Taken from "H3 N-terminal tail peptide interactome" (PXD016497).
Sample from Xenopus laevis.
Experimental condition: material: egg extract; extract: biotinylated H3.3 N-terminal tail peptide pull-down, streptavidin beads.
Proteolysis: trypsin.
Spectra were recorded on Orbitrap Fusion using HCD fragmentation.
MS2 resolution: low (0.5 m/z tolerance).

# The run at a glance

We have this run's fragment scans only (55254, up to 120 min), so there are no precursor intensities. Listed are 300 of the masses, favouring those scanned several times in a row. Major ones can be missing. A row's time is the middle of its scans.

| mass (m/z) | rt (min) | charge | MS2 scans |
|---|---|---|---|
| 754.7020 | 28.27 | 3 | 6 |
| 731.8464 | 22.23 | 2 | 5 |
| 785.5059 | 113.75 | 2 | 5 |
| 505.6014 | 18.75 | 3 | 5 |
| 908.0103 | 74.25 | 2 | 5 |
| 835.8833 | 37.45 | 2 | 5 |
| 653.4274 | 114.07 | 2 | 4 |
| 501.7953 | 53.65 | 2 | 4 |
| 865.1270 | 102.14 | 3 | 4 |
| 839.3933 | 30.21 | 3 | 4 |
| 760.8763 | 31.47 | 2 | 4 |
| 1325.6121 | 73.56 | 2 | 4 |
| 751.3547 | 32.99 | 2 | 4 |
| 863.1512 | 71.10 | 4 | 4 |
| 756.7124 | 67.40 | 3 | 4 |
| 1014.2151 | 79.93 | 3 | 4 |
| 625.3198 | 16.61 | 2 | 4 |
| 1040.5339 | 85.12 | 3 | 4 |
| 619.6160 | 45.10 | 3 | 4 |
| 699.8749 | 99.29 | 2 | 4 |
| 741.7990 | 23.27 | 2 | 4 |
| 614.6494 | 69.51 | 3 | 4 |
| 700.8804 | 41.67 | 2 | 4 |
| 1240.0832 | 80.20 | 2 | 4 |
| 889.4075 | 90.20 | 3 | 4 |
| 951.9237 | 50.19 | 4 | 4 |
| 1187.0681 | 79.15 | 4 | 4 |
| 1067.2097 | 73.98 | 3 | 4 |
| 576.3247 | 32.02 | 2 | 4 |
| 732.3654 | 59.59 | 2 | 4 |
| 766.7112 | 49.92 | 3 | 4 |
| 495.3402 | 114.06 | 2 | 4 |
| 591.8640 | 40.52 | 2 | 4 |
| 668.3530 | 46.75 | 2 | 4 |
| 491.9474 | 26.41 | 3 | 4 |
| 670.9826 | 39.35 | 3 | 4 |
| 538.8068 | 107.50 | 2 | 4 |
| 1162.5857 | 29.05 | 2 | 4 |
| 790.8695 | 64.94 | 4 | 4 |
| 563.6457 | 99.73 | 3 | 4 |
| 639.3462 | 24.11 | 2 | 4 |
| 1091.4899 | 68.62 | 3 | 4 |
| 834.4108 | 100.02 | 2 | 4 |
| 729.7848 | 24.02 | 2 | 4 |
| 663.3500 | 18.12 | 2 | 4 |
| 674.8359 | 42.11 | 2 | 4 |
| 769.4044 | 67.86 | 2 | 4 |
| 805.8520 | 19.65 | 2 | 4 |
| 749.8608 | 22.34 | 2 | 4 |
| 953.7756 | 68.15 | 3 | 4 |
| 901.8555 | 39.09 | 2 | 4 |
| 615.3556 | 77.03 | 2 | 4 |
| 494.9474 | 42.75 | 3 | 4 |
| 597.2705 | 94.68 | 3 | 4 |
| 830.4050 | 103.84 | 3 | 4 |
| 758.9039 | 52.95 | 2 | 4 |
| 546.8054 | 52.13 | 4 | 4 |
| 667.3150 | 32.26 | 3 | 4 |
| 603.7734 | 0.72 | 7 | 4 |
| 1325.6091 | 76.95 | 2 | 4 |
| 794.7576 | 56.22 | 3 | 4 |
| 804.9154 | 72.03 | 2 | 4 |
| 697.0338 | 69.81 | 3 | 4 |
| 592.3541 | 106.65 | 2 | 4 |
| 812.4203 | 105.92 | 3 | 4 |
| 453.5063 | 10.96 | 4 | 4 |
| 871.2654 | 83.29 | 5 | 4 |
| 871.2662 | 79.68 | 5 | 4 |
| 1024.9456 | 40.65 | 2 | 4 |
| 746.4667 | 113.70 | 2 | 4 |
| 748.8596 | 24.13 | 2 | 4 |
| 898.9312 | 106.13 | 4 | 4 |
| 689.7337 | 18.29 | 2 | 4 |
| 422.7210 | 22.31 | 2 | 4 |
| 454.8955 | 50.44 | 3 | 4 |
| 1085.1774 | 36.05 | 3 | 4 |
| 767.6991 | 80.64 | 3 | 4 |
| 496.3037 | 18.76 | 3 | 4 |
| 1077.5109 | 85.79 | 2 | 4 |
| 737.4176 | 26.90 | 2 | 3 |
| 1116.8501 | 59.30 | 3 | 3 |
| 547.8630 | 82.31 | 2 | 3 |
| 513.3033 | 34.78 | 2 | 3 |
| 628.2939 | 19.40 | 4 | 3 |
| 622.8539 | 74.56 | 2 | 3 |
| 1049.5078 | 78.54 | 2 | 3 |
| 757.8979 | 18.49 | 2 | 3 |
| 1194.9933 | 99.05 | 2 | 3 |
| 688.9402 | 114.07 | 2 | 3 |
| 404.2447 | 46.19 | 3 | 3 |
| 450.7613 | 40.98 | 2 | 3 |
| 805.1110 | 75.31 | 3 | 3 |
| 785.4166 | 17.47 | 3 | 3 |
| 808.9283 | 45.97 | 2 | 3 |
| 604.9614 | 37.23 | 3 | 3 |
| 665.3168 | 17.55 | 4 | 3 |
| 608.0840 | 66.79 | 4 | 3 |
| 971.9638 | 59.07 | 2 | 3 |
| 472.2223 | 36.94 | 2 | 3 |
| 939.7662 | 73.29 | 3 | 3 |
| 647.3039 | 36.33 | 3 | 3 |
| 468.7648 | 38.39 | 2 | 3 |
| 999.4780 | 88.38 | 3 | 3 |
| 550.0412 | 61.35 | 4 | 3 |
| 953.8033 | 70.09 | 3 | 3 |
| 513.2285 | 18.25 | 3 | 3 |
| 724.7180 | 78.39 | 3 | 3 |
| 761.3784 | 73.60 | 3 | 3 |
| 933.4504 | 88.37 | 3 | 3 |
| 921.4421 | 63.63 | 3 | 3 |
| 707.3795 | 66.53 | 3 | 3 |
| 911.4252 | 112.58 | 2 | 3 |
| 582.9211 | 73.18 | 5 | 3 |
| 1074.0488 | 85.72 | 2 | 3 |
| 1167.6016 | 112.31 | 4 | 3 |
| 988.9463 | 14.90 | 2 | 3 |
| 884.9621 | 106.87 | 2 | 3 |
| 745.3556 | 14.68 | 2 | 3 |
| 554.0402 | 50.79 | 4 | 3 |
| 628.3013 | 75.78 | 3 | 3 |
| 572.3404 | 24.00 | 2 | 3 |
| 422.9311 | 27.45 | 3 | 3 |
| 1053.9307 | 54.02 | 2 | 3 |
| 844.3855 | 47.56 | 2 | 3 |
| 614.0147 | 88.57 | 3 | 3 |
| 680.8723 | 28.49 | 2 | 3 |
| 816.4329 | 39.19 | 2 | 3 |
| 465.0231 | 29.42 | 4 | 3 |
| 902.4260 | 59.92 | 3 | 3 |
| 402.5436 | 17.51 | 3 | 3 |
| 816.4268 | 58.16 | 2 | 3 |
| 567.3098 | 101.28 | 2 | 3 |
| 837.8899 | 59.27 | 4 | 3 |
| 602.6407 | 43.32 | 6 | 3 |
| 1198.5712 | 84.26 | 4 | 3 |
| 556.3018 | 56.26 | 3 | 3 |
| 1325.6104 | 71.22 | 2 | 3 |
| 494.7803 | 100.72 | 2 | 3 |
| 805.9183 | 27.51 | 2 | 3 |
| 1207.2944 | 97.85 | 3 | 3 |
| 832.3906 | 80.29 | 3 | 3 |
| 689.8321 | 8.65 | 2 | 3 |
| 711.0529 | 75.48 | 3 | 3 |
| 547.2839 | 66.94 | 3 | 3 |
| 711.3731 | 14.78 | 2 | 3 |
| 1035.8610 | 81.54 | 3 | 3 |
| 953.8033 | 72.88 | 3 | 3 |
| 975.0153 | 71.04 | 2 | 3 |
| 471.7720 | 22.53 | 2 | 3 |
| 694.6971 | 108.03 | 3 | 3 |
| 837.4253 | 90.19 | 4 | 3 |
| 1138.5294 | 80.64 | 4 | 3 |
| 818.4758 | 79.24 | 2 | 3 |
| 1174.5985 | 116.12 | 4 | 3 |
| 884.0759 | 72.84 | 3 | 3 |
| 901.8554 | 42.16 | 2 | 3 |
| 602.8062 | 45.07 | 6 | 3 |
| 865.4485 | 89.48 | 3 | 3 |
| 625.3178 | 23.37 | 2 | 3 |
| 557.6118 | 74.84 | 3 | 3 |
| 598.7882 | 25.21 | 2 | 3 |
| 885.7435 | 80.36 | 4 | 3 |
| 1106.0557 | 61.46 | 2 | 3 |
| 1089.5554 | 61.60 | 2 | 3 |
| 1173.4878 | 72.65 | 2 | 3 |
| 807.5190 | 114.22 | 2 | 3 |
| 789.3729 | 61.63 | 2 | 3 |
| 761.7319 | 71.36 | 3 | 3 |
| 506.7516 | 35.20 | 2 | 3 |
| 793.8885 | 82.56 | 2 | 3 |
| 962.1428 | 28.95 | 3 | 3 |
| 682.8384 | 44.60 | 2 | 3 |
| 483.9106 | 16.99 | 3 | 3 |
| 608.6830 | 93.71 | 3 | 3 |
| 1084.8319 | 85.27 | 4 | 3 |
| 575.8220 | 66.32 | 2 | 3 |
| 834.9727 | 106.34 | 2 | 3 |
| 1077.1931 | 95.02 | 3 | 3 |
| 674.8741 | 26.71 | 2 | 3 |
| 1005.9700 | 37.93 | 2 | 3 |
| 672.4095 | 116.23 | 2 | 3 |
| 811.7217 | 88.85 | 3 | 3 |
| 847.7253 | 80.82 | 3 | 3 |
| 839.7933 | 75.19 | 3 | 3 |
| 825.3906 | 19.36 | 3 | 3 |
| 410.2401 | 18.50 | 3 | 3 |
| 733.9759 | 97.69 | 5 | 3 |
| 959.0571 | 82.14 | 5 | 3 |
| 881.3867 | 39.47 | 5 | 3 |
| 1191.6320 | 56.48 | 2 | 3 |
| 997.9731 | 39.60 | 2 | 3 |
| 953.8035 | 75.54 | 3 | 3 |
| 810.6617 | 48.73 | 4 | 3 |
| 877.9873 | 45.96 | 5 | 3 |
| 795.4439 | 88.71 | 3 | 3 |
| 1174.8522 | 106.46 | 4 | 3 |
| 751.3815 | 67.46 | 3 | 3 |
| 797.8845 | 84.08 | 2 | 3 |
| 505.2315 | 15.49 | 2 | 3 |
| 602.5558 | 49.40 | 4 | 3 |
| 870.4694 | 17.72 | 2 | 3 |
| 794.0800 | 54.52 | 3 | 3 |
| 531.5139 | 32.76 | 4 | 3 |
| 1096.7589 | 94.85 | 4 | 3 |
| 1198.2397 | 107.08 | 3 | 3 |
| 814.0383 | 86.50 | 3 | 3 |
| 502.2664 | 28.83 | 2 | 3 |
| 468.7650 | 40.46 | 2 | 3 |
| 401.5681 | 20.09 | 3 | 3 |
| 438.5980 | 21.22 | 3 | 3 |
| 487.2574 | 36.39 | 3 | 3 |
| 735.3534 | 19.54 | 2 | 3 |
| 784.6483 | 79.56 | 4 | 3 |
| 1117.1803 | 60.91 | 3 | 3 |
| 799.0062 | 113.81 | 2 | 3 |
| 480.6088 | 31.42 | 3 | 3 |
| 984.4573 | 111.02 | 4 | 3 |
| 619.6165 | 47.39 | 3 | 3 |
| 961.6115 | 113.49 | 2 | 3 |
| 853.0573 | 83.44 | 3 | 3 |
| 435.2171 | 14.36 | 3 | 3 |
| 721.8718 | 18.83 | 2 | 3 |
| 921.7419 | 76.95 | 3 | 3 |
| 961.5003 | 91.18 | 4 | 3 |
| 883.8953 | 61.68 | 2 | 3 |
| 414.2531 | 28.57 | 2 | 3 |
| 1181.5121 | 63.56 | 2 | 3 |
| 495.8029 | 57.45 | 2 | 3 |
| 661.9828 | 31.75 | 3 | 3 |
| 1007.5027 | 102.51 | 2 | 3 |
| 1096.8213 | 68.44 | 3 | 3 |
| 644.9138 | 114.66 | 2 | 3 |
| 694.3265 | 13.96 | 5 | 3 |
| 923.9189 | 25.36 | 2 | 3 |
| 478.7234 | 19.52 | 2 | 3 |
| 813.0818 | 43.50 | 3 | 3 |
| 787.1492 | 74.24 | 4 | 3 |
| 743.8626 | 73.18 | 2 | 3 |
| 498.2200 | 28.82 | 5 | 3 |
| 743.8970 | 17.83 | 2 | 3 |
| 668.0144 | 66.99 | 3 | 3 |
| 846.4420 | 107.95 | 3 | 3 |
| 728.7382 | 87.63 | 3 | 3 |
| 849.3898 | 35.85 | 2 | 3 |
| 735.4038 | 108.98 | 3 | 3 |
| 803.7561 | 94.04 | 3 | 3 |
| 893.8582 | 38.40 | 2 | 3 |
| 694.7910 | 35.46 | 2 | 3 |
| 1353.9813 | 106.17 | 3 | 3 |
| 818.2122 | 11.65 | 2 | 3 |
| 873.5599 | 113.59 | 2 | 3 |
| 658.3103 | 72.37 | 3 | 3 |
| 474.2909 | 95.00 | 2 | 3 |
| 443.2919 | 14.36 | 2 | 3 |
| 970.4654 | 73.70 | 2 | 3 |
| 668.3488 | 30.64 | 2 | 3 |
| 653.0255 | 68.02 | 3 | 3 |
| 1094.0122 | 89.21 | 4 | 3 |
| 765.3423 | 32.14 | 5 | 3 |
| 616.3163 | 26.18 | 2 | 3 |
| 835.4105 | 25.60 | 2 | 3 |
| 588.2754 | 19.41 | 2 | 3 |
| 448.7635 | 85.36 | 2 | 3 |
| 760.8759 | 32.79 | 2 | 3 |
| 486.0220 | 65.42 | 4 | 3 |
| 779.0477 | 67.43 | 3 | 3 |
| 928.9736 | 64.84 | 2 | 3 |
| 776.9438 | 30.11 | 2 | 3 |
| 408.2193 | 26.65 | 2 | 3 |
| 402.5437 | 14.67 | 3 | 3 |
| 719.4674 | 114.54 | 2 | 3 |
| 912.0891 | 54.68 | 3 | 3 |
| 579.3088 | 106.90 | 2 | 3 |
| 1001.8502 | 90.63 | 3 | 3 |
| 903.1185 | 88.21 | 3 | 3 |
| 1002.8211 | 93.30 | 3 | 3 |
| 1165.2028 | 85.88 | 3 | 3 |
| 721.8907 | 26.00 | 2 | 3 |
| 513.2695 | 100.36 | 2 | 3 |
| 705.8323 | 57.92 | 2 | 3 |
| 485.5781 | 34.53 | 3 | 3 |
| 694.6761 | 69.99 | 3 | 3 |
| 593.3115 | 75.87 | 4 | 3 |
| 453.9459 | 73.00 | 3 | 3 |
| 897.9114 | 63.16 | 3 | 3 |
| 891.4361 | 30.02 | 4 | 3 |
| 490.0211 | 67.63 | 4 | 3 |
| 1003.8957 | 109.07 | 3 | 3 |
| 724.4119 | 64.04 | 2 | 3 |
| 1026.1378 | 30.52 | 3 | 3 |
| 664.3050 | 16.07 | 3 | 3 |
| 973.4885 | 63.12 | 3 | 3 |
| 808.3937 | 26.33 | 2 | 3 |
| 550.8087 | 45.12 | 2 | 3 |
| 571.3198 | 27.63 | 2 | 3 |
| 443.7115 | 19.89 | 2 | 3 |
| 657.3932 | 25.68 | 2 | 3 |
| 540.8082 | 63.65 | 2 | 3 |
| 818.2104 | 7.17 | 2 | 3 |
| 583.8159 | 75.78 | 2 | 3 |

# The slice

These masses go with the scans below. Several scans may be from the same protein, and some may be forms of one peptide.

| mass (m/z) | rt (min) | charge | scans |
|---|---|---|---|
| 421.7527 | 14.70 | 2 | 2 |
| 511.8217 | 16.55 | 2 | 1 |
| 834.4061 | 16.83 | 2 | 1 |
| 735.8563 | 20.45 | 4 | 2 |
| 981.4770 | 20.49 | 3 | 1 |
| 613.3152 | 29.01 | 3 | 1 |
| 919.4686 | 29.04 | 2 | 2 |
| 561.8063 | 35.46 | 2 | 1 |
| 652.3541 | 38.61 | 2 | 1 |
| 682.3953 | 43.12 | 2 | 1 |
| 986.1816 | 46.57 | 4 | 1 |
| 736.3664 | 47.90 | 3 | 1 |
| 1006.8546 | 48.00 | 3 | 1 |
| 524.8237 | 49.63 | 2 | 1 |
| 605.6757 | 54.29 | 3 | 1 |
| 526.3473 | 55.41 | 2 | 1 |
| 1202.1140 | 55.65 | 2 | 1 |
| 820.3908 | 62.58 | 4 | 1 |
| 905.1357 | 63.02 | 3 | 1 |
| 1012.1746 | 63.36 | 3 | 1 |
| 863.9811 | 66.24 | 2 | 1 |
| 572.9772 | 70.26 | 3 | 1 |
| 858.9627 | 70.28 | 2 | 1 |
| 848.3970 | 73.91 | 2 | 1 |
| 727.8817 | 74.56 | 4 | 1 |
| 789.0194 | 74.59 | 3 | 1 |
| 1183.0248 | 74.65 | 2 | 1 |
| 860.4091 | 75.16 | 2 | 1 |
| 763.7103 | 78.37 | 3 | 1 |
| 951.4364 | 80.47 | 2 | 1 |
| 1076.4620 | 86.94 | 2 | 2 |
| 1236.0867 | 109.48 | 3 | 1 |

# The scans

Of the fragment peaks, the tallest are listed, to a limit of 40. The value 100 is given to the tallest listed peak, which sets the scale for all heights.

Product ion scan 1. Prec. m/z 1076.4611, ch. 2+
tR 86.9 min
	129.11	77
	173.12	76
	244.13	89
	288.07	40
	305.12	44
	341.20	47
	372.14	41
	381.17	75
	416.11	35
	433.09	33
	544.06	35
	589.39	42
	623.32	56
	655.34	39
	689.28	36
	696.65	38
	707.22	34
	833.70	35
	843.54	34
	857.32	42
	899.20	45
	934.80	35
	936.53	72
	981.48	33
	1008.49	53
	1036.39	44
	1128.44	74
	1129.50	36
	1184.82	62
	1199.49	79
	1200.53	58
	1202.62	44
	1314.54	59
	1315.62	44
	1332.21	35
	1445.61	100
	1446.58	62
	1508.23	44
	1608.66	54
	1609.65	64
Matches:
* TADQQYMDAFNDELESFK (99%)
From: Hsp90 co-chaperone Cdc37 (cdc37.S, Q8AVN8)
Matched peaks: 381.17 -> y3, 623.32 -> y5, 981.48 -> y8, 1128.44 -> y9, 1199.49 -> y10, 1314.54 -> y11, 1445.61 -> y12, 1608.66 -> y13, 173.12 -> b2, 288.07 -> b3, 416.11 -> b4, 544.06 -> b5, 707.22 -> b6, 129.11 -> y1-H2O, 689.28 -> b6-H2O, 1129.50 -> y9 M+1, 1200.53 -> y10 M+1, 1315.62 -> y11 M+1, 1446.58 -> y12 M+1, 1609.65 -> y13 M+1

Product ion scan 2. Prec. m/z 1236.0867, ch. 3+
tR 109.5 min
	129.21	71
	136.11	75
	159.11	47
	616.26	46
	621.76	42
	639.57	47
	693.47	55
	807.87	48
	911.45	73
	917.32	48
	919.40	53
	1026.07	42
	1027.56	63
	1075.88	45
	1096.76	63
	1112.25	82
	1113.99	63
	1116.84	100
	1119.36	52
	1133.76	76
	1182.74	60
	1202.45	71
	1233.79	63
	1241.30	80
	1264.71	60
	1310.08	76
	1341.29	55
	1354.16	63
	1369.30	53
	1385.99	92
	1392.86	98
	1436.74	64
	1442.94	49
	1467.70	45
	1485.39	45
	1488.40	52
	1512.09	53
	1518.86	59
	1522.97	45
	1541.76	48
Matches: unassigned

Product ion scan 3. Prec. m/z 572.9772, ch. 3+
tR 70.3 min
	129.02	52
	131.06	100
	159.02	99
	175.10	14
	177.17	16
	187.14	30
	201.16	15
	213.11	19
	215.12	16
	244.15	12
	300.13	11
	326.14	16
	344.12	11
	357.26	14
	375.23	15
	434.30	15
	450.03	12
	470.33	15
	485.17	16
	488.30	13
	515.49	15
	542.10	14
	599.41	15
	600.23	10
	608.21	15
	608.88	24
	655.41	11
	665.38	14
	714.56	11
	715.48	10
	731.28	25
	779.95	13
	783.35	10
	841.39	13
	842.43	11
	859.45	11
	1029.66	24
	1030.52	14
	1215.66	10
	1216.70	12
Matches:
* SAETLWGIQKDLKDL (99%)
From: L-lactate dehydrogenase B chain (ldhb, P42119)
Matched peaks: 375.23 -> y3, 488.30 -> y4, 731.28 -> y6, 859.45 -> y7, 1029.66 -> y9, 515.49 -> y9²⁺, 344.12 -> y9³⁺, 1215.66 -> y10, 608.21 -> y10²⁺, 665.38 -> y11²⁺, 779.95 -> y13²⁺, 470.33 -> y4-H2O, 599.41 -> y10-H2O²⁺, 131.06 -> a2, 1030.52 -> y9 M+1

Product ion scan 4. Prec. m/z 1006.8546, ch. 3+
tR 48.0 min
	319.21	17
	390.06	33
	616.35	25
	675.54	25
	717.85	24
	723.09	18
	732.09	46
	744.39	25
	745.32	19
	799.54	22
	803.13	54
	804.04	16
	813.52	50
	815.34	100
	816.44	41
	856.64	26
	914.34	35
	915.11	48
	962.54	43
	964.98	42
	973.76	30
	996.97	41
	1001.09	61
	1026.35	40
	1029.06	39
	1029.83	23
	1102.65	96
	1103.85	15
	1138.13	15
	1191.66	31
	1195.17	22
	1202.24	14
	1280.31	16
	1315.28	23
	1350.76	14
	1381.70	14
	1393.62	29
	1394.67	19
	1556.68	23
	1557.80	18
Matches:
* ASVTTRKPQGPPEIYSDTQFPSLQATAK (99%)
From: Protein CDV3 homolog (XELAEV_18031133mg, A0A974HFC7)
Matched peaks: 319.21 -> y3, 390.06 -> y4, 815.34 -> y8, 962.54 -> y9, 1191.66 -> y11, 1393.62 -> y13, 1556.68 -> y14, 996.97 -> y18²⁺, 1138.13 -> y21²⁺, 1202.24 -> y22²⁺, 1280.31 -> y23²⁺, 1381.70 -> y25²⁺, 616.35 -> b6, 744.39 -> b7, 1026.35 -> b10, 675.54 -> b13²⁺, 732.09 -> b14²⁺, 813.52 -> b15²⁺, 856.64 -> b16²⁺, 914.34 -> b17²⁺, 964.98 -> b18²⁺, 1029.06 -> b19²⁺, 1102.65 -> b20²⁺, 1315.28 -> b24²⁺, 1350.76 -> b25²⁺, 723.09 -> b14-H2O²⁺, 1001.09 -> precursor-H2O³⁺, 816.44 -> y8 M+1, 1394.67 -> y13 M+1, 1557.80 -> y14 M+1

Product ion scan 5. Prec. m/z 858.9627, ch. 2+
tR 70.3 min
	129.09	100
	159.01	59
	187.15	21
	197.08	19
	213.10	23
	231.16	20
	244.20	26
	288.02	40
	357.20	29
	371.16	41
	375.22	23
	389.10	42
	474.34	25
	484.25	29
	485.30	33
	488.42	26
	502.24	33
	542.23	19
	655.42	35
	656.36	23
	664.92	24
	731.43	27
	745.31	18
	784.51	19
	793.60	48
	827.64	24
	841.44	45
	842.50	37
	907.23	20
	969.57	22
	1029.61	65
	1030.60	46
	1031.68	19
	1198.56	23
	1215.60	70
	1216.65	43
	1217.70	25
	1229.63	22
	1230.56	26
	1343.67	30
The same neutral mass as scan 3, in a different charge state and at about the same time. The peaks in common include that scan's y3, y4, y6, y9, y10 and y11²⁺.
Matches:
* SAETLWGIQKDLKDL (99%)
From: L-lactate dehydrogenase B chain (ldhb, P42119)
Matched peaks: 375.22 -> y3, 488.42 -> y4, 731.43 -> y6, 1029.61 -> y9, 1215.60 -> y10, 664.92 -> y11²⁺, 288.02 -> b3, 389.10 -> b4, 502.24 -> b5, 745.31 -> b7, 1229.63 -> b11, 793.60 -> b14²⁺, 357.20 -> y3-H2O, 1198.56 -> y10-NH3, 371.16 -> b4-H2O, 484.25 -> b5-H2O, 474.34 -> a5, 1030.60 -> y9 M+1, 1216.65 -> y10 M+1

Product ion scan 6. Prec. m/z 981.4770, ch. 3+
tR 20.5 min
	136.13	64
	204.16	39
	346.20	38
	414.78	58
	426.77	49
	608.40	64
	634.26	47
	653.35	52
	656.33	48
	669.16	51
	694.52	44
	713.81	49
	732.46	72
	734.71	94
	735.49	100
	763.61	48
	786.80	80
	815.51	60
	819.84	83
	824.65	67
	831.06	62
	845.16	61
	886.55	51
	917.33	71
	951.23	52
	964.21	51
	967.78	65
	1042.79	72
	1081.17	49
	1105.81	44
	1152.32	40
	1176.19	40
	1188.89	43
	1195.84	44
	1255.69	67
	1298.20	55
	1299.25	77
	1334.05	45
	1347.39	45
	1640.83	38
Matches:
* GGSGSAAGSRGPARPSDGATSSSLSSYVSAAGK as its M+2 isotope (70%)
From: Protein CDV3 homolog (XELAEV_18031133mg, A0A974HFC7), if the peptide is right
Matched peaks: 204.16 -> y2, 886.55 -> y19²⁺, 734.71 -> b17²⁺, 763.61 -> b18²⁺, 1334.05 -> b30²⁺, 346.20 -> y4 or b5, 1298.20 -> y28²⁺ or b29²⁺, 136.13 -> Imm-Y

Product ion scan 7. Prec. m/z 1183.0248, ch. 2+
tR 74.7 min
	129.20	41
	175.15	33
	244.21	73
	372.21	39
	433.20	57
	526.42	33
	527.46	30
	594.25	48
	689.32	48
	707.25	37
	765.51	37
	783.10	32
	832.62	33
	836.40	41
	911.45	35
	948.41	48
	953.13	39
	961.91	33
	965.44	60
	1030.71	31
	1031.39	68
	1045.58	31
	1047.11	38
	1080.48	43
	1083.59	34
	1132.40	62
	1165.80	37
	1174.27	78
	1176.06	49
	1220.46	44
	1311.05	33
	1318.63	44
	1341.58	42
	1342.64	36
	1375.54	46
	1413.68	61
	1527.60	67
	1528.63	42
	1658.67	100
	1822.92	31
Relative to scan 1, the neutral mass is about 213.13 Da heavier. Shared peaks include that scan's b6. Moved by the same mass: that scan's y3 to 594.25 (y5 here), y5 to 836.40 (y7 here), y9 to 1341.58 (y11 here), y11 to 1527.60 (y13 here), y12 to 1658.67 (y14 here).
Matches:
* TADQQYMDAFNDELESFKGR (99%)
From: Hsp90 co-chaperone Cdc37 (cdc37.S, Q8AVN8)
Matched peaks: 175.15 -> y1, 594.25 -> y5, 836.40 -> y7, 965.44 -> y8, 1080.48 -> y9, 1341.58 -> y11, 1527.60 -> y13, 1658.67 -> y14, 911.45 -> y15²⁺, 1132.40 -> y19²⁺, 707.25 -> b6, 689.32 -> b6-H2O, 1174.27 -> precursor-H2O²⁺, 1342.64 -> y11 M+1, 1528.63 -> y13 M+1

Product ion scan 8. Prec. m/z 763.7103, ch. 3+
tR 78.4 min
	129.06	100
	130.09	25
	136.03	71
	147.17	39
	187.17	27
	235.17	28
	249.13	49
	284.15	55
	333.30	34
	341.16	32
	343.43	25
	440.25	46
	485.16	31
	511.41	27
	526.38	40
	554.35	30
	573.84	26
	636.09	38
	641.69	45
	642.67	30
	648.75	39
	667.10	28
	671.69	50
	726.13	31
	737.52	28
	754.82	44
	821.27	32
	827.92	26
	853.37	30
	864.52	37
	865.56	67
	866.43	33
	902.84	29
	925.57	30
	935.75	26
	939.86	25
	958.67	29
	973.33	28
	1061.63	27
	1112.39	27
Matches:
* LYPWGVVEVENTEHNDFLK (90%)
From: Septin-2A (sept2-a, Q9DE33)
Matched peaks: 147.17 -> y1, 636.09 -> y5, 865.56 -> y15²⁺, 958.67 -> y16²⁺, 671.69 -> y17³⁺, 726.13 -> y18³⁺, 129.06 -> y1-H2O, 249.13 -> a2, 136.03 -> Imm-Y

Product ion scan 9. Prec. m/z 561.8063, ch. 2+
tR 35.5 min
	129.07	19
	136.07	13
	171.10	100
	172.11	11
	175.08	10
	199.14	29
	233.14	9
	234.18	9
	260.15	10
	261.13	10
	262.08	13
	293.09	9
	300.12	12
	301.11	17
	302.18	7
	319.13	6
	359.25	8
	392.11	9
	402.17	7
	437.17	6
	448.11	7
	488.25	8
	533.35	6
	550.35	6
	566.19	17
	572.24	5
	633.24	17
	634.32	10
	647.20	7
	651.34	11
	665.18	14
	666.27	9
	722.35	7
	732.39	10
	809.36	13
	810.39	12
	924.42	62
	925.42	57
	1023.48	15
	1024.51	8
Matches:
* VVDSAYEVIK (99%)
From: L-lactate dehydrogenase B chain (ldhb, P42119) (or a close relative)
Matched peaks: 260.15 -> y2, 359.25 -> y3, 488.25 -> y4, 651.34 -> y5, 722.35 -> y6, 809.36 -> y7, 924.42 -> y8, 1023.48 -> y9, 199.14 -> b2, 129.07 -> y1-H2O, 633.24 -> y5-H2O, 171.10 -> a2, 136.07 -> Imm-Y, 1024.51 -> y9 M+1

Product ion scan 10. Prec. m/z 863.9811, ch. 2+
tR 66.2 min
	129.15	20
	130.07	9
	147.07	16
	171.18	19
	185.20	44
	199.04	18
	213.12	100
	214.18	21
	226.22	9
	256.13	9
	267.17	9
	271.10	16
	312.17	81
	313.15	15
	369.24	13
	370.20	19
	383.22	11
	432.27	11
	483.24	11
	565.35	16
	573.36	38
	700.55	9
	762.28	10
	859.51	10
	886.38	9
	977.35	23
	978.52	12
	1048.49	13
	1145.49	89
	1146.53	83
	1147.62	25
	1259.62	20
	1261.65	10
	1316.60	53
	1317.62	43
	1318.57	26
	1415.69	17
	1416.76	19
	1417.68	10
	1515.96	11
Matches:
* VIVVGNPANTNCLTALK (99%)
From: Malate dehydrogenase, cytoplasmic (mdh1, Q6PAB3)
Matched peaks: 147.07 -> y1, 432.27 -> y4, 762.28 -> y7, 977.35 -> y9, 1048.49 -> y10, 1145.49 -> y11, 573.36 -> y11²⁺, 1259.62 -> y12, 1316.60 -> y13, 1415.69 -> y14, 213.12 -> b2, 312.17 -> b3, 129.15 -> y1-H2O, 565.35 -> b6-NH3, 185.20 -> a2, 383.22 -> a4, 978.52 -> y9 M+1, 1317.62 -> y13 M+1, 1416.76 -> y14 M+1

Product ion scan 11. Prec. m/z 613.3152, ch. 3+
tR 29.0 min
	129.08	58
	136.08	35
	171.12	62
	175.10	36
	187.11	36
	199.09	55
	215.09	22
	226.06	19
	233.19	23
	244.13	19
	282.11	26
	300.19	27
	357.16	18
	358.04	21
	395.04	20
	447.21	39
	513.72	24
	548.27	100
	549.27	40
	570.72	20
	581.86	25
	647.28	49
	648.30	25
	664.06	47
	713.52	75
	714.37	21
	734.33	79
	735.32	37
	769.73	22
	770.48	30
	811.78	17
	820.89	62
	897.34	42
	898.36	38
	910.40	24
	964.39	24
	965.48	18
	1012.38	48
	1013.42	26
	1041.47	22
Matches:
* TPTIVADKDYSVTANSR (99%)
From: L-lactate dehydrogenase B chain (ldhb, P42119) (or a close relative)
Matched peaks: 175.10 -> y1, 447.21 -> y4, 548.27 -> y5, 647.28 -> y6, 734.33 -> y7, 897.34 -> y8, 1012.38 -> y9, 570.72 -> y10²⁺, 664.06 -> y12²⁺, 713.52 -> y13²⁺, 769.73 -> y14²⁺, 513.72 -> y14³⁺, 820.89 -> y15²⁺, 199.09 -> b2, 300.19 -> b3, 244.13 -> y2-H2O, 282.11 -> b3-H2O, 171.12 -> a2, 136.08 -> Imm-Y, 549.27 -> y5 M+1, 648.30 -> y6 M+1, 735.32 -> y7 M+1, 1013.42 -> y9 M+1

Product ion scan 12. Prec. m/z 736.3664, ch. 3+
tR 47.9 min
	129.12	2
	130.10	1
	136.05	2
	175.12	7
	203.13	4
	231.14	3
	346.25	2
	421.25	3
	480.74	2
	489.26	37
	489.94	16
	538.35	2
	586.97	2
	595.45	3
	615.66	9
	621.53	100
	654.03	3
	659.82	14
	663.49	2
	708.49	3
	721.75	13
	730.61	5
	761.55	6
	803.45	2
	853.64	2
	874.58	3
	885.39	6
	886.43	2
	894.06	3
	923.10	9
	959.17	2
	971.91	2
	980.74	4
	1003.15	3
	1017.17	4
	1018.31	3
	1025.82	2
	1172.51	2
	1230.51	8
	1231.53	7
Matches: not identified

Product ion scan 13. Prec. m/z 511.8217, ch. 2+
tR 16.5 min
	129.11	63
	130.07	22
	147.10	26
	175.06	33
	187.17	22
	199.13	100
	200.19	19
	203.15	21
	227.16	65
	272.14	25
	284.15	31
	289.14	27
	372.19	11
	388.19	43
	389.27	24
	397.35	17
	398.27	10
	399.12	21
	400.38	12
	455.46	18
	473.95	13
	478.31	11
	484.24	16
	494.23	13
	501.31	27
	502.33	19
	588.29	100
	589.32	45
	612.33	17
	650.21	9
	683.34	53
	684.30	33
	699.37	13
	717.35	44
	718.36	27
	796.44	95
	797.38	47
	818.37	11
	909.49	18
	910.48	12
Matches:
* ILLAQSLHK (99%)
From: Exportin-2 (cse1l, Q6GMY9)
Matched peaks: 147.10 -> y1, 284.15 -> y2, 397.35 -> y3, 484.24 -> y4, 612.33 -> y5, 683.34 -> y6, 796.44 -> y7, 909.49 -> y8, 455.46 -> y8²⁺, 227.16 -> b2, 129.11 -> y1-H2O, 199.13 -> a2, 797.38 -> y7 M+1, 910.48 -> y8 M+1

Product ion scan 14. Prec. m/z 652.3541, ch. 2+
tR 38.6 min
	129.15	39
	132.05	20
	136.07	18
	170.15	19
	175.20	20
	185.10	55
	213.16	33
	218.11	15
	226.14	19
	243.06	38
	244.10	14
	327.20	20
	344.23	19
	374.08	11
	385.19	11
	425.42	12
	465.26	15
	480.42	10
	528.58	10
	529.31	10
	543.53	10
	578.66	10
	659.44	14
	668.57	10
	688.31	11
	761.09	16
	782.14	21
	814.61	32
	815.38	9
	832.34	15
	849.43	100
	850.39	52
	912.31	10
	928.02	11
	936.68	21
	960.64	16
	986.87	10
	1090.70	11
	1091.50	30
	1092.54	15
Matches:
* IVNQPSSLFGNK (99%)
From: E3 ubiquitin-protein ligase HUWE1 (LOC108704466, A0A8J1LIZ5)
Matched peaks: 465.26 -> y4, 849.43 -> y8, 425.42 -> y8²⁺, 1091.50 -> y10, 213.16 -> b2, 327.20 -> b3, 129.15 -> y1-H2O, 243.06 -> y2-H2O, 480.42 -> y9-H2O²⁺, 185.10 -> a2, 850.39 -> y8 M+1, 1092.54 -> y10 M+1

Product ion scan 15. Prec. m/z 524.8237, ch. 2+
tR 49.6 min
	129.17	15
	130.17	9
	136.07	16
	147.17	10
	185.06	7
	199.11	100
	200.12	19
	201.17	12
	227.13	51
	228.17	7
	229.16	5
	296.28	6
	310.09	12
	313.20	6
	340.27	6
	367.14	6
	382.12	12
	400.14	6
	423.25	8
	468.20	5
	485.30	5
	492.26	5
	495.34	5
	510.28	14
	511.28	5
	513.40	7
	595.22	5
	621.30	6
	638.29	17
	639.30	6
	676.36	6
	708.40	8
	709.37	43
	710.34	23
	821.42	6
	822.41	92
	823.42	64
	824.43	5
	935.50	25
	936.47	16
Matches:
* ILLAQSLYK (99%)
From: a variant or close relative of Exportin-2 (cse1l, Q6GMY9)
Matched peaks: 147.17 -> y1, 310.09 -> y2, 423.25 -> y3, 510.28 -> y4, 638.29 -> y5, 709.37 -> y6, 822.41 -> y7, 935.50 -> y8, 468.20 -> y8²⁺, 227.13 -> b2, 340.27 -> b3, 129.17 -> y1-H2O, 492.26 -> y4-H2O, 621.30 -> y5-NH3, 199.11 -> a2, 136.07 -> Imm-Y, 639.30 -> y5 M+1, 710.34 -> y6 M+1, 936.47 -> y8 M+1

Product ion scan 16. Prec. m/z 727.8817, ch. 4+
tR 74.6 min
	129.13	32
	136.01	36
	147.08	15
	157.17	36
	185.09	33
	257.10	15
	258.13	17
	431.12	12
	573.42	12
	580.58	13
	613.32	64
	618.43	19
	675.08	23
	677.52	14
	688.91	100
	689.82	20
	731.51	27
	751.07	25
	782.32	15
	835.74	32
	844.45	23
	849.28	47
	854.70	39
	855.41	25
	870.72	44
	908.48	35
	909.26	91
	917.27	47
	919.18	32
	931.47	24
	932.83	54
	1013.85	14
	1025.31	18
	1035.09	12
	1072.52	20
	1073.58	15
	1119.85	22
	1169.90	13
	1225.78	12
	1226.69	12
Matches: unknown

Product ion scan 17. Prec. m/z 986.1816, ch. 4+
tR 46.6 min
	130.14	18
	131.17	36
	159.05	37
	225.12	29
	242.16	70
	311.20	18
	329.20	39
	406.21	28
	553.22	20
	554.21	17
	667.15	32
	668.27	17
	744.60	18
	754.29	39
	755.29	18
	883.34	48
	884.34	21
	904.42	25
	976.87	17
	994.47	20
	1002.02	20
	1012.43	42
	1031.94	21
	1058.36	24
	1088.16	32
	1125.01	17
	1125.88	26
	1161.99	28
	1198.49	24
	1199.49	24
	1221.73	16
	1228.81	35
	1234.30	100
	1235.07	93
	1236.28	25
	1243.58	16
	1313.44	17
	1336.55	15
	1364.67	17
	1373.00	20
Matches:
* LQSLQISNEKEDDENENKEEQGADWEESGGFGSDK (99%)
From: Protein CDV3 homolog (XELAEV_18031133mg, A0A974HFC7)
Matched peaks: 406.21 -> y4, 553.22 -> y5, 667.15 -> y7, 754.29 -> y8, 883.34 -> y9, 1012.43 -> y10, 1198.49 -> y11, 1313.44 -> y12, 1221.73 -> y22²⁺, 1336.55 -> y24²⁺, 1234.30 -> y33³⁺, 242.16 -> b2, 329.20 -> b3, 1373.00 -> b24²⁺, 130.14 -> y1-NH3, 225.12 -> b2-NH3, 311.20 -> b3-H2O, 1058.36 -> y28³⁺ or b18²⁺, 159.05 -> Imm-W, 668.27 -> y7 M+1, 755.29 -> y8 M+1, 884.34 -> y9 M+1

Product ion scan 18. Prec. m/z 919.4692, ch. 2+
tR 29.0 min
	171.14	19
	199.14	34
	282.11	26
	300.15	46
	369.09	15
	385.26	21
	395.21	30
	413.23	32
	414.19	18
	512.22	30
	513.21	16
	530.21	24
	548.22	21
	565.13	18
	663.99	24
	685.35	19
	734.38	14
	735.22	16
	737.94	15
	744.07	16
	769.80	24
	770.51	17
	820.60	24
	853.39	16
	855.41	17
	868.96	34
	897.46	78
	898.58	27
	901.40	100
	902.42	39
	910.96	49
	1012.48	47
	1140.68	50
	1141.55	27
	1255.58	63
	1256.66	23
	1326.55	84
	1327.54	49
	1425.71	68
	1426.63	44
Same neutral mass as scan 11, at another charge and at about the same time. Shared peaks include that scan's b3, y5, y7, y8, y9, y12²⁺, y14²⁺ and y15²⁺.
Matches:
* TPTIVADKDYSVTANSR (99%)
From: L-lactate dehydrogenase B chain (ldhb, P42119) (or a close relative)
Matched peaks: 548.22 -> y5, 734.38 -> y7, 897.46 -> y8, 1012.48 -> y9, 1140.68 -> y10, 1255.58 -> y11, 1326.55 -> y12, 663.99 -> y12²⁺, 1425.71 -> y13, 769.80 -> y14²⁺, 820.60 -> y15²⁺, 868.96 -> y16²⁺, 199.14 -> b2, 300.15 -> b3, 413.23 -> b4, 512.22 -> b5, 530.21 -> y5-H2O, 282.11 -> b3-H2O, 395.21 -> b4-H2O, 171.14 -> a2, 385.26 -> a4, 898.58 -> y8 M+1, 1141.55 -> y10 M+1, 1256.66 -> y11 M+1, 1327.54 -> y12 M+1, 1426.63 -> y13 M+1

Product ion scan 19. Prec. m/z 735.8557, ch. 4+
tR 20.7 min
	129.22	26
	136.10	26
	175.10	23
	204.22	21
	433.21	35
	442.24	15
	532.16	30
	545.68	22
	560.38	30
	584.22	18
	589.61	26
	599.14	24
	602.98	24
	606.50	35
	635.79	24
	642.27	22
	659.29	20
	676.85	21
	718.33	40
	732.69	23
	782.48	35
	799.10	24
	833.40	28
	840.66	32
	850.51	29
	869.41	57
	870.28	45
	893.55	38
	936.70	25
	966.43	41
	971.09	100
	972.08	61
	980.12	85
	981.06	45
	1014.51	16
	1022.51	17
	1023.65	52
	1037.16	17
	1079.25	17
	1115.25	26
Matches:
* GGSGSAAGSRGPARPSDGATSSSLSSYVSAAGK (90%)
From: Protein CDV3 homolog (XELAEV_18031133mg, A0A974HFC7)
Matched peaks: 204.22 -> y2, 433.21 -> y5, 532.16 -> y6, 782.48 -> y8, 869.41 -> y9, 718.33 -> y23³⁺, 799.10 -> b19²⁺, 936.70 -> b22²⁺, 980.12 -> b23²⁺, 840.66 -> b20-H2O²⁺, 971.09 -> b23-H2O²⁺, 129.22 -> y1-H2O or y3-H2O²⁺, 136.10 -> Imm-Y

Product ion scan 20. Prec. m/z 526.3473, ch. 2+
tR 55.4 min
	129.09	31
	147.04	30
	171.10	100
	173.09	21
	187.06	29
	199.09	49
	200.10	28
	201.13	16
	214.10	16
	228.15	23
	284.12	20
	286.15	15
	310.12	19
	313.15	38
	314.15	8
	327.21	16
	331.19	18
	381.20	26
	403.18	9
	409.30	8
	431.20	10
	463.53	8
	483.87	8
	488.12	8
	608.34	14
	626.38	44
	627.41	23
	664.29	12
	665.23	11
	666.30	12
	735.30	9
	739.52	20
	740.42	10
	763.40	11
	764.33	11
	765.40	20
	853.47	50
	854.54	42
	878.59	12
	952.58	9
Matches:
* VVNIVPVIAK (99%)
From: Septin-9 isoform X1 (septin9.L, A0A1L8EUK6)
Matched peaks: 147.04 -> y1, 331.19 -> y3, 626.38 -> y6, 739.52 -> y7, 853.47 -> y8, 952.58 -> y9, 199.09 -> b2, 313.15 -> b3, 129.09 -> y1-H2O, 608.34 -> y6-H2O, 409.30 -> b4-NH3, 171.10 -> a2, 627.41 -> y6 M+1, 740.42 -> y7 M+1

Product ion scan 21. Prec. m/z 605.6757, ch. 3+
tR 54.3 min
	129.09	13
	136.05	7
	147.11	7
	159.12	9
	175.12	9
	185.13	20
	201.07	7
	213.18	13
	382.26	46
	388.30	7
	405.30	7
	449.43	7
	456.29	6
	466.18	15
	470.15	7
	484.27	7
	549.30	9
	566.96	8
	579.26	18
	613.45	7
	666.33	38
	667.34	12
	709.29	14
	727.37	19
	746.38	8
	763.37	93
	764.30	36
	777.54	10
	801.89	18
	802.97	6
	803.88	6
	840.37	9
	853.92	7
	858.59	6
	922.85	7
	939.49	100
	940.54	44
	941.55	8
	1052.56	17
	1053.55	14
Matches:
* VLSRPLASDLPSLYQR (99%)
From: Prohibitin (phb2.S, Q6DEB3)
Matched peaks: 175.12 -> y1, 466.18 -> y3, 579.26 -> y4, 666.33 -> y5, 763.37 -> y6, 382.26 -> y6²⁺, 801.89 -> y14²⁺, 213.18 -> b2, 456.29 -> b4, 939.49 -> b9, 470.15 -> b9²⁺, 1052.56 -> b10, 746.38 -> y6-NH3, 185.13 -> a2, 136.05 -> Imm-Y, 667.34 -> y5 M+1, 764.30 -> y6 M+1, 940.54 -> b9 M+1, 1053.55 -> b10 M+1

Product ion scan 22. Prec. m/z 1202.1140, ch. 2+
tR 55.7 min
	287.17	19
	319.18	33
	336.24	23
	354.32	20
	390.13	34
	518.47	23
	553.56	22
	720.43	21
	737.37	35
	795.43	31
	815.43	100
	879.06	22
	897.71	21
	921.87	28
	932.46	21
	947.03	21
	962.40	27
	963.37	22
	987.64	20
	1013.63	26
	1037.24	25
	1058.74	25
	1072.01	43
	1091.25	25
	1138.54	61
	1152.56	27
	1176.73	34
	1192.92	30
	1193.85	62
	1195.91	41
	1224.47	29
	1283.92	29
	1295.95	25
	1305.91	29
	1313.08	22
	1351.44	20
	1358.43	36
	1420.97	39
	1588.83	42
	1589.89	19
Relative to scan 4, the neutral mass is about 615.33 Da lighter. Shared peaks include that scan's y3, y4, y8, y9 and y21²⁺.
Matches:
* KPQGPPEIYSDTQFPSLQATAK (90%)
From: Protein CDV3 homolog (XELAEV_18031133mg, A0A974HFC7)
Matched peaks: 319.18 -> y3, 390.13 -> y4, 518.47 -> y5, 815.43 -> y8, 962.40 -> y9, 1138.54 -> y21²⁺, 354.32 -> b3, 1588.83 -> b14, 336.24 -> b3-H2O, 1192.92 -> precursor-H2O²⁺, 1589.89 -> b14 M+1

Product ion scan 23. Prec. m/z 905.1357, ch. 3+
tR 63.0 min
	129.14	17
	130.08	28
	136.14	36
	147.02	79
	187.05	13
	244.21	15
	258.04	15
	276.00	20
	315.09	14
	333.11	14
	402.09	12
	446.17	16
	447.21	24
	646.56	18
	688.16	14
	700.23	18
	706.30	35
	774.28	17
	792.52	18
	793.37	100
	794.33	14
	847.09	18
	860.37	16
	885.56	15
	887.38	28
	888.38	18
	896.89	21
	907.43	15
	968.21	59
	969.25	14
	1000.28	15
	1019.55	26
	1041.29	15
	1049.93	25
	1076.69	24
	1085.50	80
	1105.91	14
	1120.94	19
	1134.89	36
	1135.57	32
Matches:
* ASNEAAKNPALRLQLDNQYAVLGEQ (90%)
From: Protein CDV3 homolog (XELAEV_18031133mg, A0A974HFC7)
Matched peaks: 147.02 -> y1, 276.00 -> y2, 333.11 -> y3, 446.17 -> y4, 907.43 -> y8, 1120.94 -> y20²⁺, 402.09 -> b4, 847.09 -> b16²⁺, 968.21 -> b18²⁺, 1049.93 -> b19²⁺, 700.23 -> b19³⁺, 1134.89 -> b21²⁺, 130.08 -> y1-NH3, 258.04 -> y2-H2O, 315.09 -> y3-H2O, 1085.50 -> y19²⁺ or b20²⁺, 136.14 -> Imm-Y

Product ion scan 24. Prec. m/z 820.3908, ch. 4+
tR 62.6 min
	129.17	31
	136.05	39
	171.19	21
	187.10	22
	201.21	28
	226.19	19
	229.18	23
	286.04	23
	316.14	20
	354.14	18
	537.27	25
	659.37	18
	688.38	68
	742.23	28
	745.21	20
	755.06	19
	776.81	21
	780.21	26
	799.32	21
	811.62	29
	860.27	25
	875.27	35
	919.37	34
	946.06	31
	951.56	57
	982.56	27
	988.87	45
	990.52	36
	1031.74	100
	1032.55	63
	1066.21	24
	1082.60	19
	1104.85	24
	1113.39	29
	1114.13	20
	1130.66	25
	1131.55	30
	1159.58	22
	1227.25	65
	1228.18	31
Matches:
* ADLQNNGIDIYPQKEFDEDAEDRLVNEK (90%)
From: Septin-9 isoform X1 (septin9.L, A0A1L8EUK6)
Matched peaks: 537.27 -> y9²⁺, 659.37 -> y11²⁺, 919.37 -> y15²⁺, 688.38 -> y17³⁺, 1113.39 -> y18²⁺, 780.21 -> y19³⁺, 1227.25 -> y20²⁺, 875.27 -> y22³⁺, 951.56 -> y24³⁺, 187.10 -> b2, 129.17 -> y1-H2O, 776.81 -> b14-H2O²⁺, 1031.74 -> y17²⁺ or y26³⁺, 136.05 -> Imm-Y

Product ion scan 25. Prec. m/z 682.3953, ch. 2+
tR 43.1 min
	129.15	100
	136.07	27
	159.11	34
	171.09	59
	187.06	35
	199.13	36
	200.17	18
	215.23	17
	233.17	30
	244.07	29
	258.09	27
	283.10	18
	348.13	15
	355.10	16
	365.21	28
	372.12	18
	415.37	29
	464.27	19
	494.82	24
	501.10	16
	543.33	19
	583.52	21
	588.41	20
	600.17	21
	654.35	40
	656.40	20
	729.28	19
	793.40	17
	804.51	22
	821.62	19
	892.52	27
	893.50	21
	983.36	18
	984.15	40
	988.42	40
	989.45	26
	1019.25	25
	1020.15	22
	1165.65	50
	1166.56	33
Compared with scan 9, the neutral mass is about 241.18 Da heavier. The peaks in common include that scan's b2. Shifted by that mass: that scan's y4 to 729.28 (y6 here), y5 to 892.52 (y7 here), y8 to 1165.65 (y10 here).
Matches:
* VVDSAYEVIKLK (90%)
From: L-lactate dehydrogenase B chain (ldhb, P42119) (or a close relative)
Matched peaks: 729.28 -> y6, 365.21 -> y6²⁺, 892.52 -> y7, 1165.65 -> y10, 199.13 -> b2, 129.15 -> y1-H2O, 171.09 -> a2, 583.52 -> y10²⁺ or y5-NH3, 136.07 -> Imm-Y, 1166.56 -> y10 M+1

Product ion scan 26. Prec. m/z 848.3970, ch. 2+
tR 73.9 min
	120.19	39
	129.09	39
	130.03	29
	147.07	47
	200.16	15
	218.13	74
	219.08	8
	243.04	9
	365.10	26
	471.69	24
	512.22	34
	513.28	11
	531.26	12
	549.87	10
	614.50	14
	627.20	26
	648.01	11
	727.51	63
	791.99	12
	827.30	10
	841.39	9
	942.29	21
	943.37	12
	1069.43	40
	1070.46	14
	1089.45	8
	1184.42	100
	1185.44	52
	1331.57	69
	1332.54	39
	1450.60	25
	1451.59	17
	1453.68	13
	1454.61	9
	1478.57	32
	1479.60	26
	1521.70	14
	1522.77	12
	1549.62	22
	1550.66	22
Matches:
* [+42.0106]-AEPEERSLDDFFAK (99%)
From: Protein CDV3 homolog (XELAEV_18031133mg, A0A974HFC7)
Matched peaks: 147.07 -> y1, 218.13 -> y2, 365.10 -> y3, 512.22 -> y4, 627.20 -> y5, 942.29 -> y8, 471.69 -> y8²⁺, 549.87 -> y9²⁺, 614.50 -> y10²⁺, 1453.68 -> y12, 727.51 -> y12²⁺, 791.99 -> y13²⁺, 243.04 -> b2, 841.39 -> b7, 1069.43 -> b9, 1184.42 -> b10, 1331.57 -> b11, 1478.57 -> b12, 1549.62 -> b13, 129.09 -> y1-H2O, 200.16 -> y2-H2O, 1450.60 -> a12, 120.19 -> Imm-F, 513.28 -> y4 M+1, 943.37 -> y8 M+1, 1070.46 -> b9 M+1, 1185.44 -> b10 M+1, 1332.54 -> b11 M+1, 1454.61 -> y12 M+1, 1479.60 -> b12 M+1, 1550.66 -> b13 M+1

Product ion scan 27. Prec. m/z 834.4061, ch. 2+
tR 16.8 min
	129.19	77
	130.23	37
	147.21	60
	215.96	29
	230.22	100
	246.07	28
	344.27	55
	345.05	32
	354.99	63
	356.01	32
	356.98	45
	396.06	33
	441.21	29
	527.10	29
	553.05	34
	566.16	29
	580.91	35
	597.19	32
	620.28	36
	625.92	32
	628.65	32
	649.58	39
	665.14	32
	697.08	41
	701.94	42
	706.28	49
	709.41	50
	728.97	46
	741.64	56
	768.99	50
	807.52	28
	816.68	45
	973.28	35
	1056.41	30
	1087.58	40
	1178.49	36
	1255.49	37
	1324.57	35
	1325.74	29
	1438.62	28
Matches:
* TKNPNGPTYNVSIC[+31.9898]K (85%)
From: Profilin (MGC64293, Q7ZY51)
Matched peaks: 147.21 -> y1, 1056.41 -> y9, 1324.57 -> y12, 1438.62 -> y13, 230.22 -> b2, 344.27 -> b3, 441.21 -> b4, 709.41 -> b7, 1087.58 -> b10, 129.19 -> y1-H2O, 1325.74 -> y12 M+1

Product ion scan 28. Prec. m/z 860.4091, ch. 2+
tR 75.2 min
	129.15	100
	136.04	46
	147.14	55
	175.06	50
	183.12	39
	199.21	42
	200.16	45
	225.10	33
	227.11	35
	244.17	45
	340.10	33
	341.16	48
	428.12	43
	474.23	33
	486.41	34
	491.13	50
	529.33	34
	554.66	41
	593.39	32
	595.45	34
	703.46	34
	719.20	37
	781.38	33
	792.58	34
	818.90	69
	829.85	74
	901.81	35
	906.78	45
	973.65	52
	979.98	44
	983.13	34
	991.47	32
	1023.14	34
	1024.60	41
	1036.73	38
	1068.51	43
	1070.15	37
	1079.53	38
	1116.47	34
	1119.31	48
Matches: no peptide assigned

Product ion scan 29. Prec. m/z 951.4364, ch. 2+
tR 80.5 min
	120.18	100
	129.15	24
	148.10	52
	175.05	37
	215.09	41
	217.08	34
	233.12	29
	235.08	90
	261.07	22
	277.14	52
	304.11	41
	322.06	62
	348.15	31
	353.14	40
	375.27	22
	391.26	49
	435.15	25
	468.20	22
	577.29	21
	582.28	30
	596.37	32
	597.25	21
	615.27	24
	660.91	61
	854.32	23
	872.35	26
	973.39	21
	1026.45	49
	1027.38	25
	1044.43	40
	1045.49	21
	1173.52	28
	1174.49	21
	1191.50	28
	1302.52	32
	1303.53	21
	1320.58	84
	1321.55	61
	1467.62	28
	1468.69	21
Matches:
* ELQDEKETAFEFLSSE (99%)
From: Malate dehydrogenase, cytoplasmic (mdh1, Q6PAB3)
Matched peaks: 148.10 -> y1, 235.08 -> y2, 322.06 -> y3, 435.15 -> y4, 582.28 -> y5, 615.27 -> b5, 872.35 -> b7, 973.39 -> b8, 1044.43 -> b9, 1191.50 -> b10, 596.37 -> b10²⁺, 1320.58 -> b11, 660.91 -> b11²⁺, 1467.62 -> b12, 217.08 -> y2-H2O, 304.11 -> y3-H2O, 353.14 -> b3-H2O, 468.20 -> b4-H2O, 854.32 -> b7-H2O, 1026.45 -> b9-H2O, 1173.52 -> b10-H2O, 1302.52 -> b11-H2O, 215.09 -> a2, 120.18 -> Imm-F, 1045.49 -> b9 M+1, 1321.55 -> b11 M+1, 1468.69 -> b12 M+1

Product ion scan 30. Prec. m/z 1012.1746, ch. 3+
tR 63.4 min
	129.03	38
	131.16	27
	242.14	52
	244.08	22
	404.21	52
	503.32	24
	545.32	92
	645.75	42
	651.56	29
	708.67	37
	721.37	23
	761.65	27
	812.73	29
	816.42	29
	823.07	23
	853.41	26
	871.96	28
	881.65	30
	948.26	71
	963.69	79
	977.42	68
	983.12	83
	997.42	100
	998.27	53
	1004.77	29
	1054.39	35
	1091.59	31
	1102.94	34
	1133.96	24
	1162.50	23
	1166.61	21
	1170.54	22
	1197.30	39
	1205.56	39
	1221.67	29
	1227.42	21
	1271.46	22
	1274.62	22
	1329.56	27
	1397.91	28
Matches: not identified

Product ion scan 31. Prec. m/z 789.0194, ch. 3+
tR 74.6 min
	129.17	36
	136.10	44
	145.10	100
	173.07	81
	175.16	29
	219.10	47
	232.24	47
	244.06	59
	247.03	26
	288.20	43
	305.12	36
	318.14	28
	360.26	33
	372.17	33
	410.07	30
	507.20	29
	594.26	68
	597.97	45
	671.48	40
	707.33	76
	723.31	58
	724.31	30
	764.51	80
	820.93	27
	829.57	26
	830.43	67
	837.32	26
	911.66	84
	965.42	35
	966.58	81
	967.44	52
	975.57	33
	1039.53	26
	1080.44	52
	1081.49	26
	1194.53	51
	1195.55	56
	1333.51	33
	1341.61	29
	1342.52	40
The same neutral mass as scan 7, in a different charge state and at about the same time. Recurring here: scan 7's y1, y5, y8, y9, y11 and y15²⁺.
Matches:
* TADQQYMDAFNDELESFKGR (99%)
From: Hsp90 co-chaperone Cdc37 (cdc37.S, Q8AVN8)
Matched peaks: 175.16 -> y1, 232.24 -> y2, 360.26 -> y3, 507.20 -> y4, 594.26 -> y5, 723.31 -> y6, 965.42 -> y8, 1080.44 -> y9, 1194.53 -> y10, 597.97 -> y10²⁺, 1341.61 -> y11, 671.48 -> y11²⁺, 764.51 -> y13²⁺, 829.57 -> y14²⁺, 911.66 -> y15²⁺, 975.57 -> y16²⁺, 1039.53 -> y17²⁺, 173.07 -> b2, 288.20 -> b3, 820.93 -> y14-H2O²⁺, 145.10 -> a2, 707.33 -> b6 or y12²⁺, 136.10 -> Imm-Y, 724.31 -> y6 M+1, 1081.49 -> y9 M+1

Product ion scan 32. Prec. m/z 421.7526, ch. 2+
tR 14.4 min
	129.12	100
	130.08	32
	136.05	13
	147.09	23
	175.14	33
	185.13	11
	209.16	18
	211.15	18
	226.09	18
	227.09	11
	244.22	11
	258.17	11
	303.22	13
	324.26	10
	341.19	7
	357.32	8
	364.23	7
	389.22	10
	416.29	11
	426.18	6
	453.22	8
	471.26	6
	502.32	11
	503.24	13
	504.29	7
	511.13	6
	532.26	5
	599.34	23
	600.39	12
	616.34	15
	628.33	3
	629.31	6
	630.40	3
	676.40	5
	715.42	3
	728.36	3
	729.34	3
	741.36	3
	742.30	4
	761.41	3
Matches:
* KDPILEK (98%)
From: Heat shock 70 kDa protein 13 (hspa13.L, A0A1L8HCX2)
Matched peaks: 147.09 -> y1, 389.22 -> y3, 502.32 -> y4, 599.34 -> y5, 244.22 -> b2, 341.19 -> b3, 129.12 -> y1-H2O, 258.17 -> y2-H2O, 226.09 -> b2-H2O, 324.26 -> b3-NH3, 426.18 -> a4, 600.39 -> y5 M+1

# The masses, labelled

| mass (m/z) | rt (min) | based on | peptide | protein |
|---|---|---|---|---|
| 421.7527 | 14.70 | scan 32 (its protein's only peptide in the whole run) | KDPILEK | hspa13.L (rests on one peptide) |
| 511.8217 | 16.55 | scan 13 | ILLAQSLHK | cse1l |
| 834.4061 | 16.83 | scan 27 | TKNPNGPTYNVSIC[+31.9898]K | Profilin (Q7ZY51) |
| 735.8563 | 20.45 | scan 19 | GGSGSAAGSRGPARPSDGATSSSLSSYVSAAGK | Protein CDV3 homolog (A0A974HFC7) |
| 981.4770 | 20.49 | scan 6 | GGSGSAAGSRGPARPSDGATSSSLSSYVSAAGK as its M+2 isotope (uncertain) | Protein CDV3 homolog (A0A974HFC7), if the peptide is right |
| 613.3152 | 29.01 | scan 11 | TPTIVADKDYSVTANSR | ldhb (or a close relative) |
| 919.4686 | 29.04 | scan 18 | TPTIVADKDYSVTANSR | ldhb (or a close relative) |
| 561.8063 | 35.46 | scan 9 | VVDSAYEVIK | ldhb (or a close relative) |
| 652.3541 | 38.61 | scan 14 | IVNQPSSLFGNK | E3 ubiquitin-protein ligase HUWE1 (A0A8J1LIZ5) |
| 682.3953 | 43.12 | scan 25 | VVDSAYEVIKLK | ldhb (or a close relative) |
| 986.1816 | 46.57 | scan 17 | LQSLQISNEKEDDENENKEEQGADWEESGGFGSDK | Protein CDV3 homolog (A0A974HFC7) |
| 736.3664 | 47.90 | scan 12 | unassigned | - |
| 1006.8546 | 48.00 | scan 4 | ASVTTRKPQGPPEIYSDTQFPSLQATAK | Protein CDV3 homolog (A0A974HFC7) |
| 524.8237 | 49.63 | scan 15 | ILLAQSLYK | a variant or close relative of cse1l |
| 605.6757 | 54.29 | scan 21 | VLSRPLASDLPSLYQR | phb2.S |
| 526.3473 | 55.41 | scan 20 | VVNIVPVIAK | septin9.L |
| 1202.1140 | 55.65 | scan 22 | KPQGPPEIYSDTQFPSLQATAK | Protein CDV3 homolog (A0A974HFC7) |
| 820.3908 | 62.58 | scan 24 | ADLQNNGIDIYPQKEFDEDAEDRLVNEK | septin9.L |
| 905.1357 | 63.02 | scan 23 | ASNEAAKNPALRLQLDNQYAVLGEQ | Protein CDV3 homolog (A0A974HFC7) |
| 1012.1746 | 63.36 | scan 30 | unassigned | - |
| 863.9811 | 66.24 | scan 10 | VIVVGNPANTNCLTALK | mdh1 |
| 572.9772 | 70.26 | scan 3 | SAETLWGIQKDLKDL | ldhb |
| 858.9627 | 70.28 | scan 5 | SAETLWGIQKDLKDL | ldhb |
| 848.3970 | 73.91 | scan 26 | [+42.0106]-AEPEERSLDDFFAK | Protein CDV3 homolog (A0A974HFC7) |
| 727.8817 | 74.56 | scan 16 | unassigned | - |
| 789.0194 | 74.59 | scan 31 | TADQQYMDAFNDELESFKGR | cdc37.S |
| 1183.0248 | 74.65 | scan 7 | TADQQYMDAFNDELESFKGR | cdc37.S |
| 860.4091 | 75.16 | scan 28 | unassigned | - |
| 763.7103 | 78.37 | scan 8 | LYPWGVVEVENTEHNDFLK | sept2-a |
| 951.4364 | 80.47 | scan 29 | ELQDEKETAFEFLSSE | mdh1 |
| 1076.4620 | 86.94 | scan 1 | TADQQYMDAFNDELESFK | cdc37.S |
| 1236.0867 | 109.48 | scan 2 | unassigned | - |

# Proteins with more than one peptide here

- Scans 1, 7 and 31: 2 peptides of Hsp90 co-chaperone Cdc37 (cdc37.S, Q8AVN8). These scans cover residues 242-261 of its 371 residues.
- Scans 3, 5, 9, 11, 18 and 25: 4 peptides of L-lactate dehydrogenase B chain (ldhb, P42119). These scans cover residues 75-91, 235-246 and 320-334 of its 334 residues. 3 of the peptides could also come from a close relative.
- Scans 4, 17, 19, 22, 23 and 26: 6 peptides of Protein CDV3 homolog (XELAEV_18031133mg, A0A974HFC7). These scans cover residues 2-15, 25-57, 96-130, 168-195 and 218-242 of its 242 residues. Scan 6 may belong here too.
- Scans 10 and 29: 2 peptides of Malate dehydrogenase, cytoplasmic (mdh1, Q6PAB3). These scans cover residues 126-142 and 319-334 of its 334 residues.
- Scans 13 and 15: 2 peptides of Exportin-2 (cse1l, Q6GMY9) or of its close relatives.
- Scans 20 and 24: 2 peptides of Septin-9 isoform X1 (septin9.L, A0A1L8EUK6). These scans cover residues 427-436 and 454-481 of its 576 residues.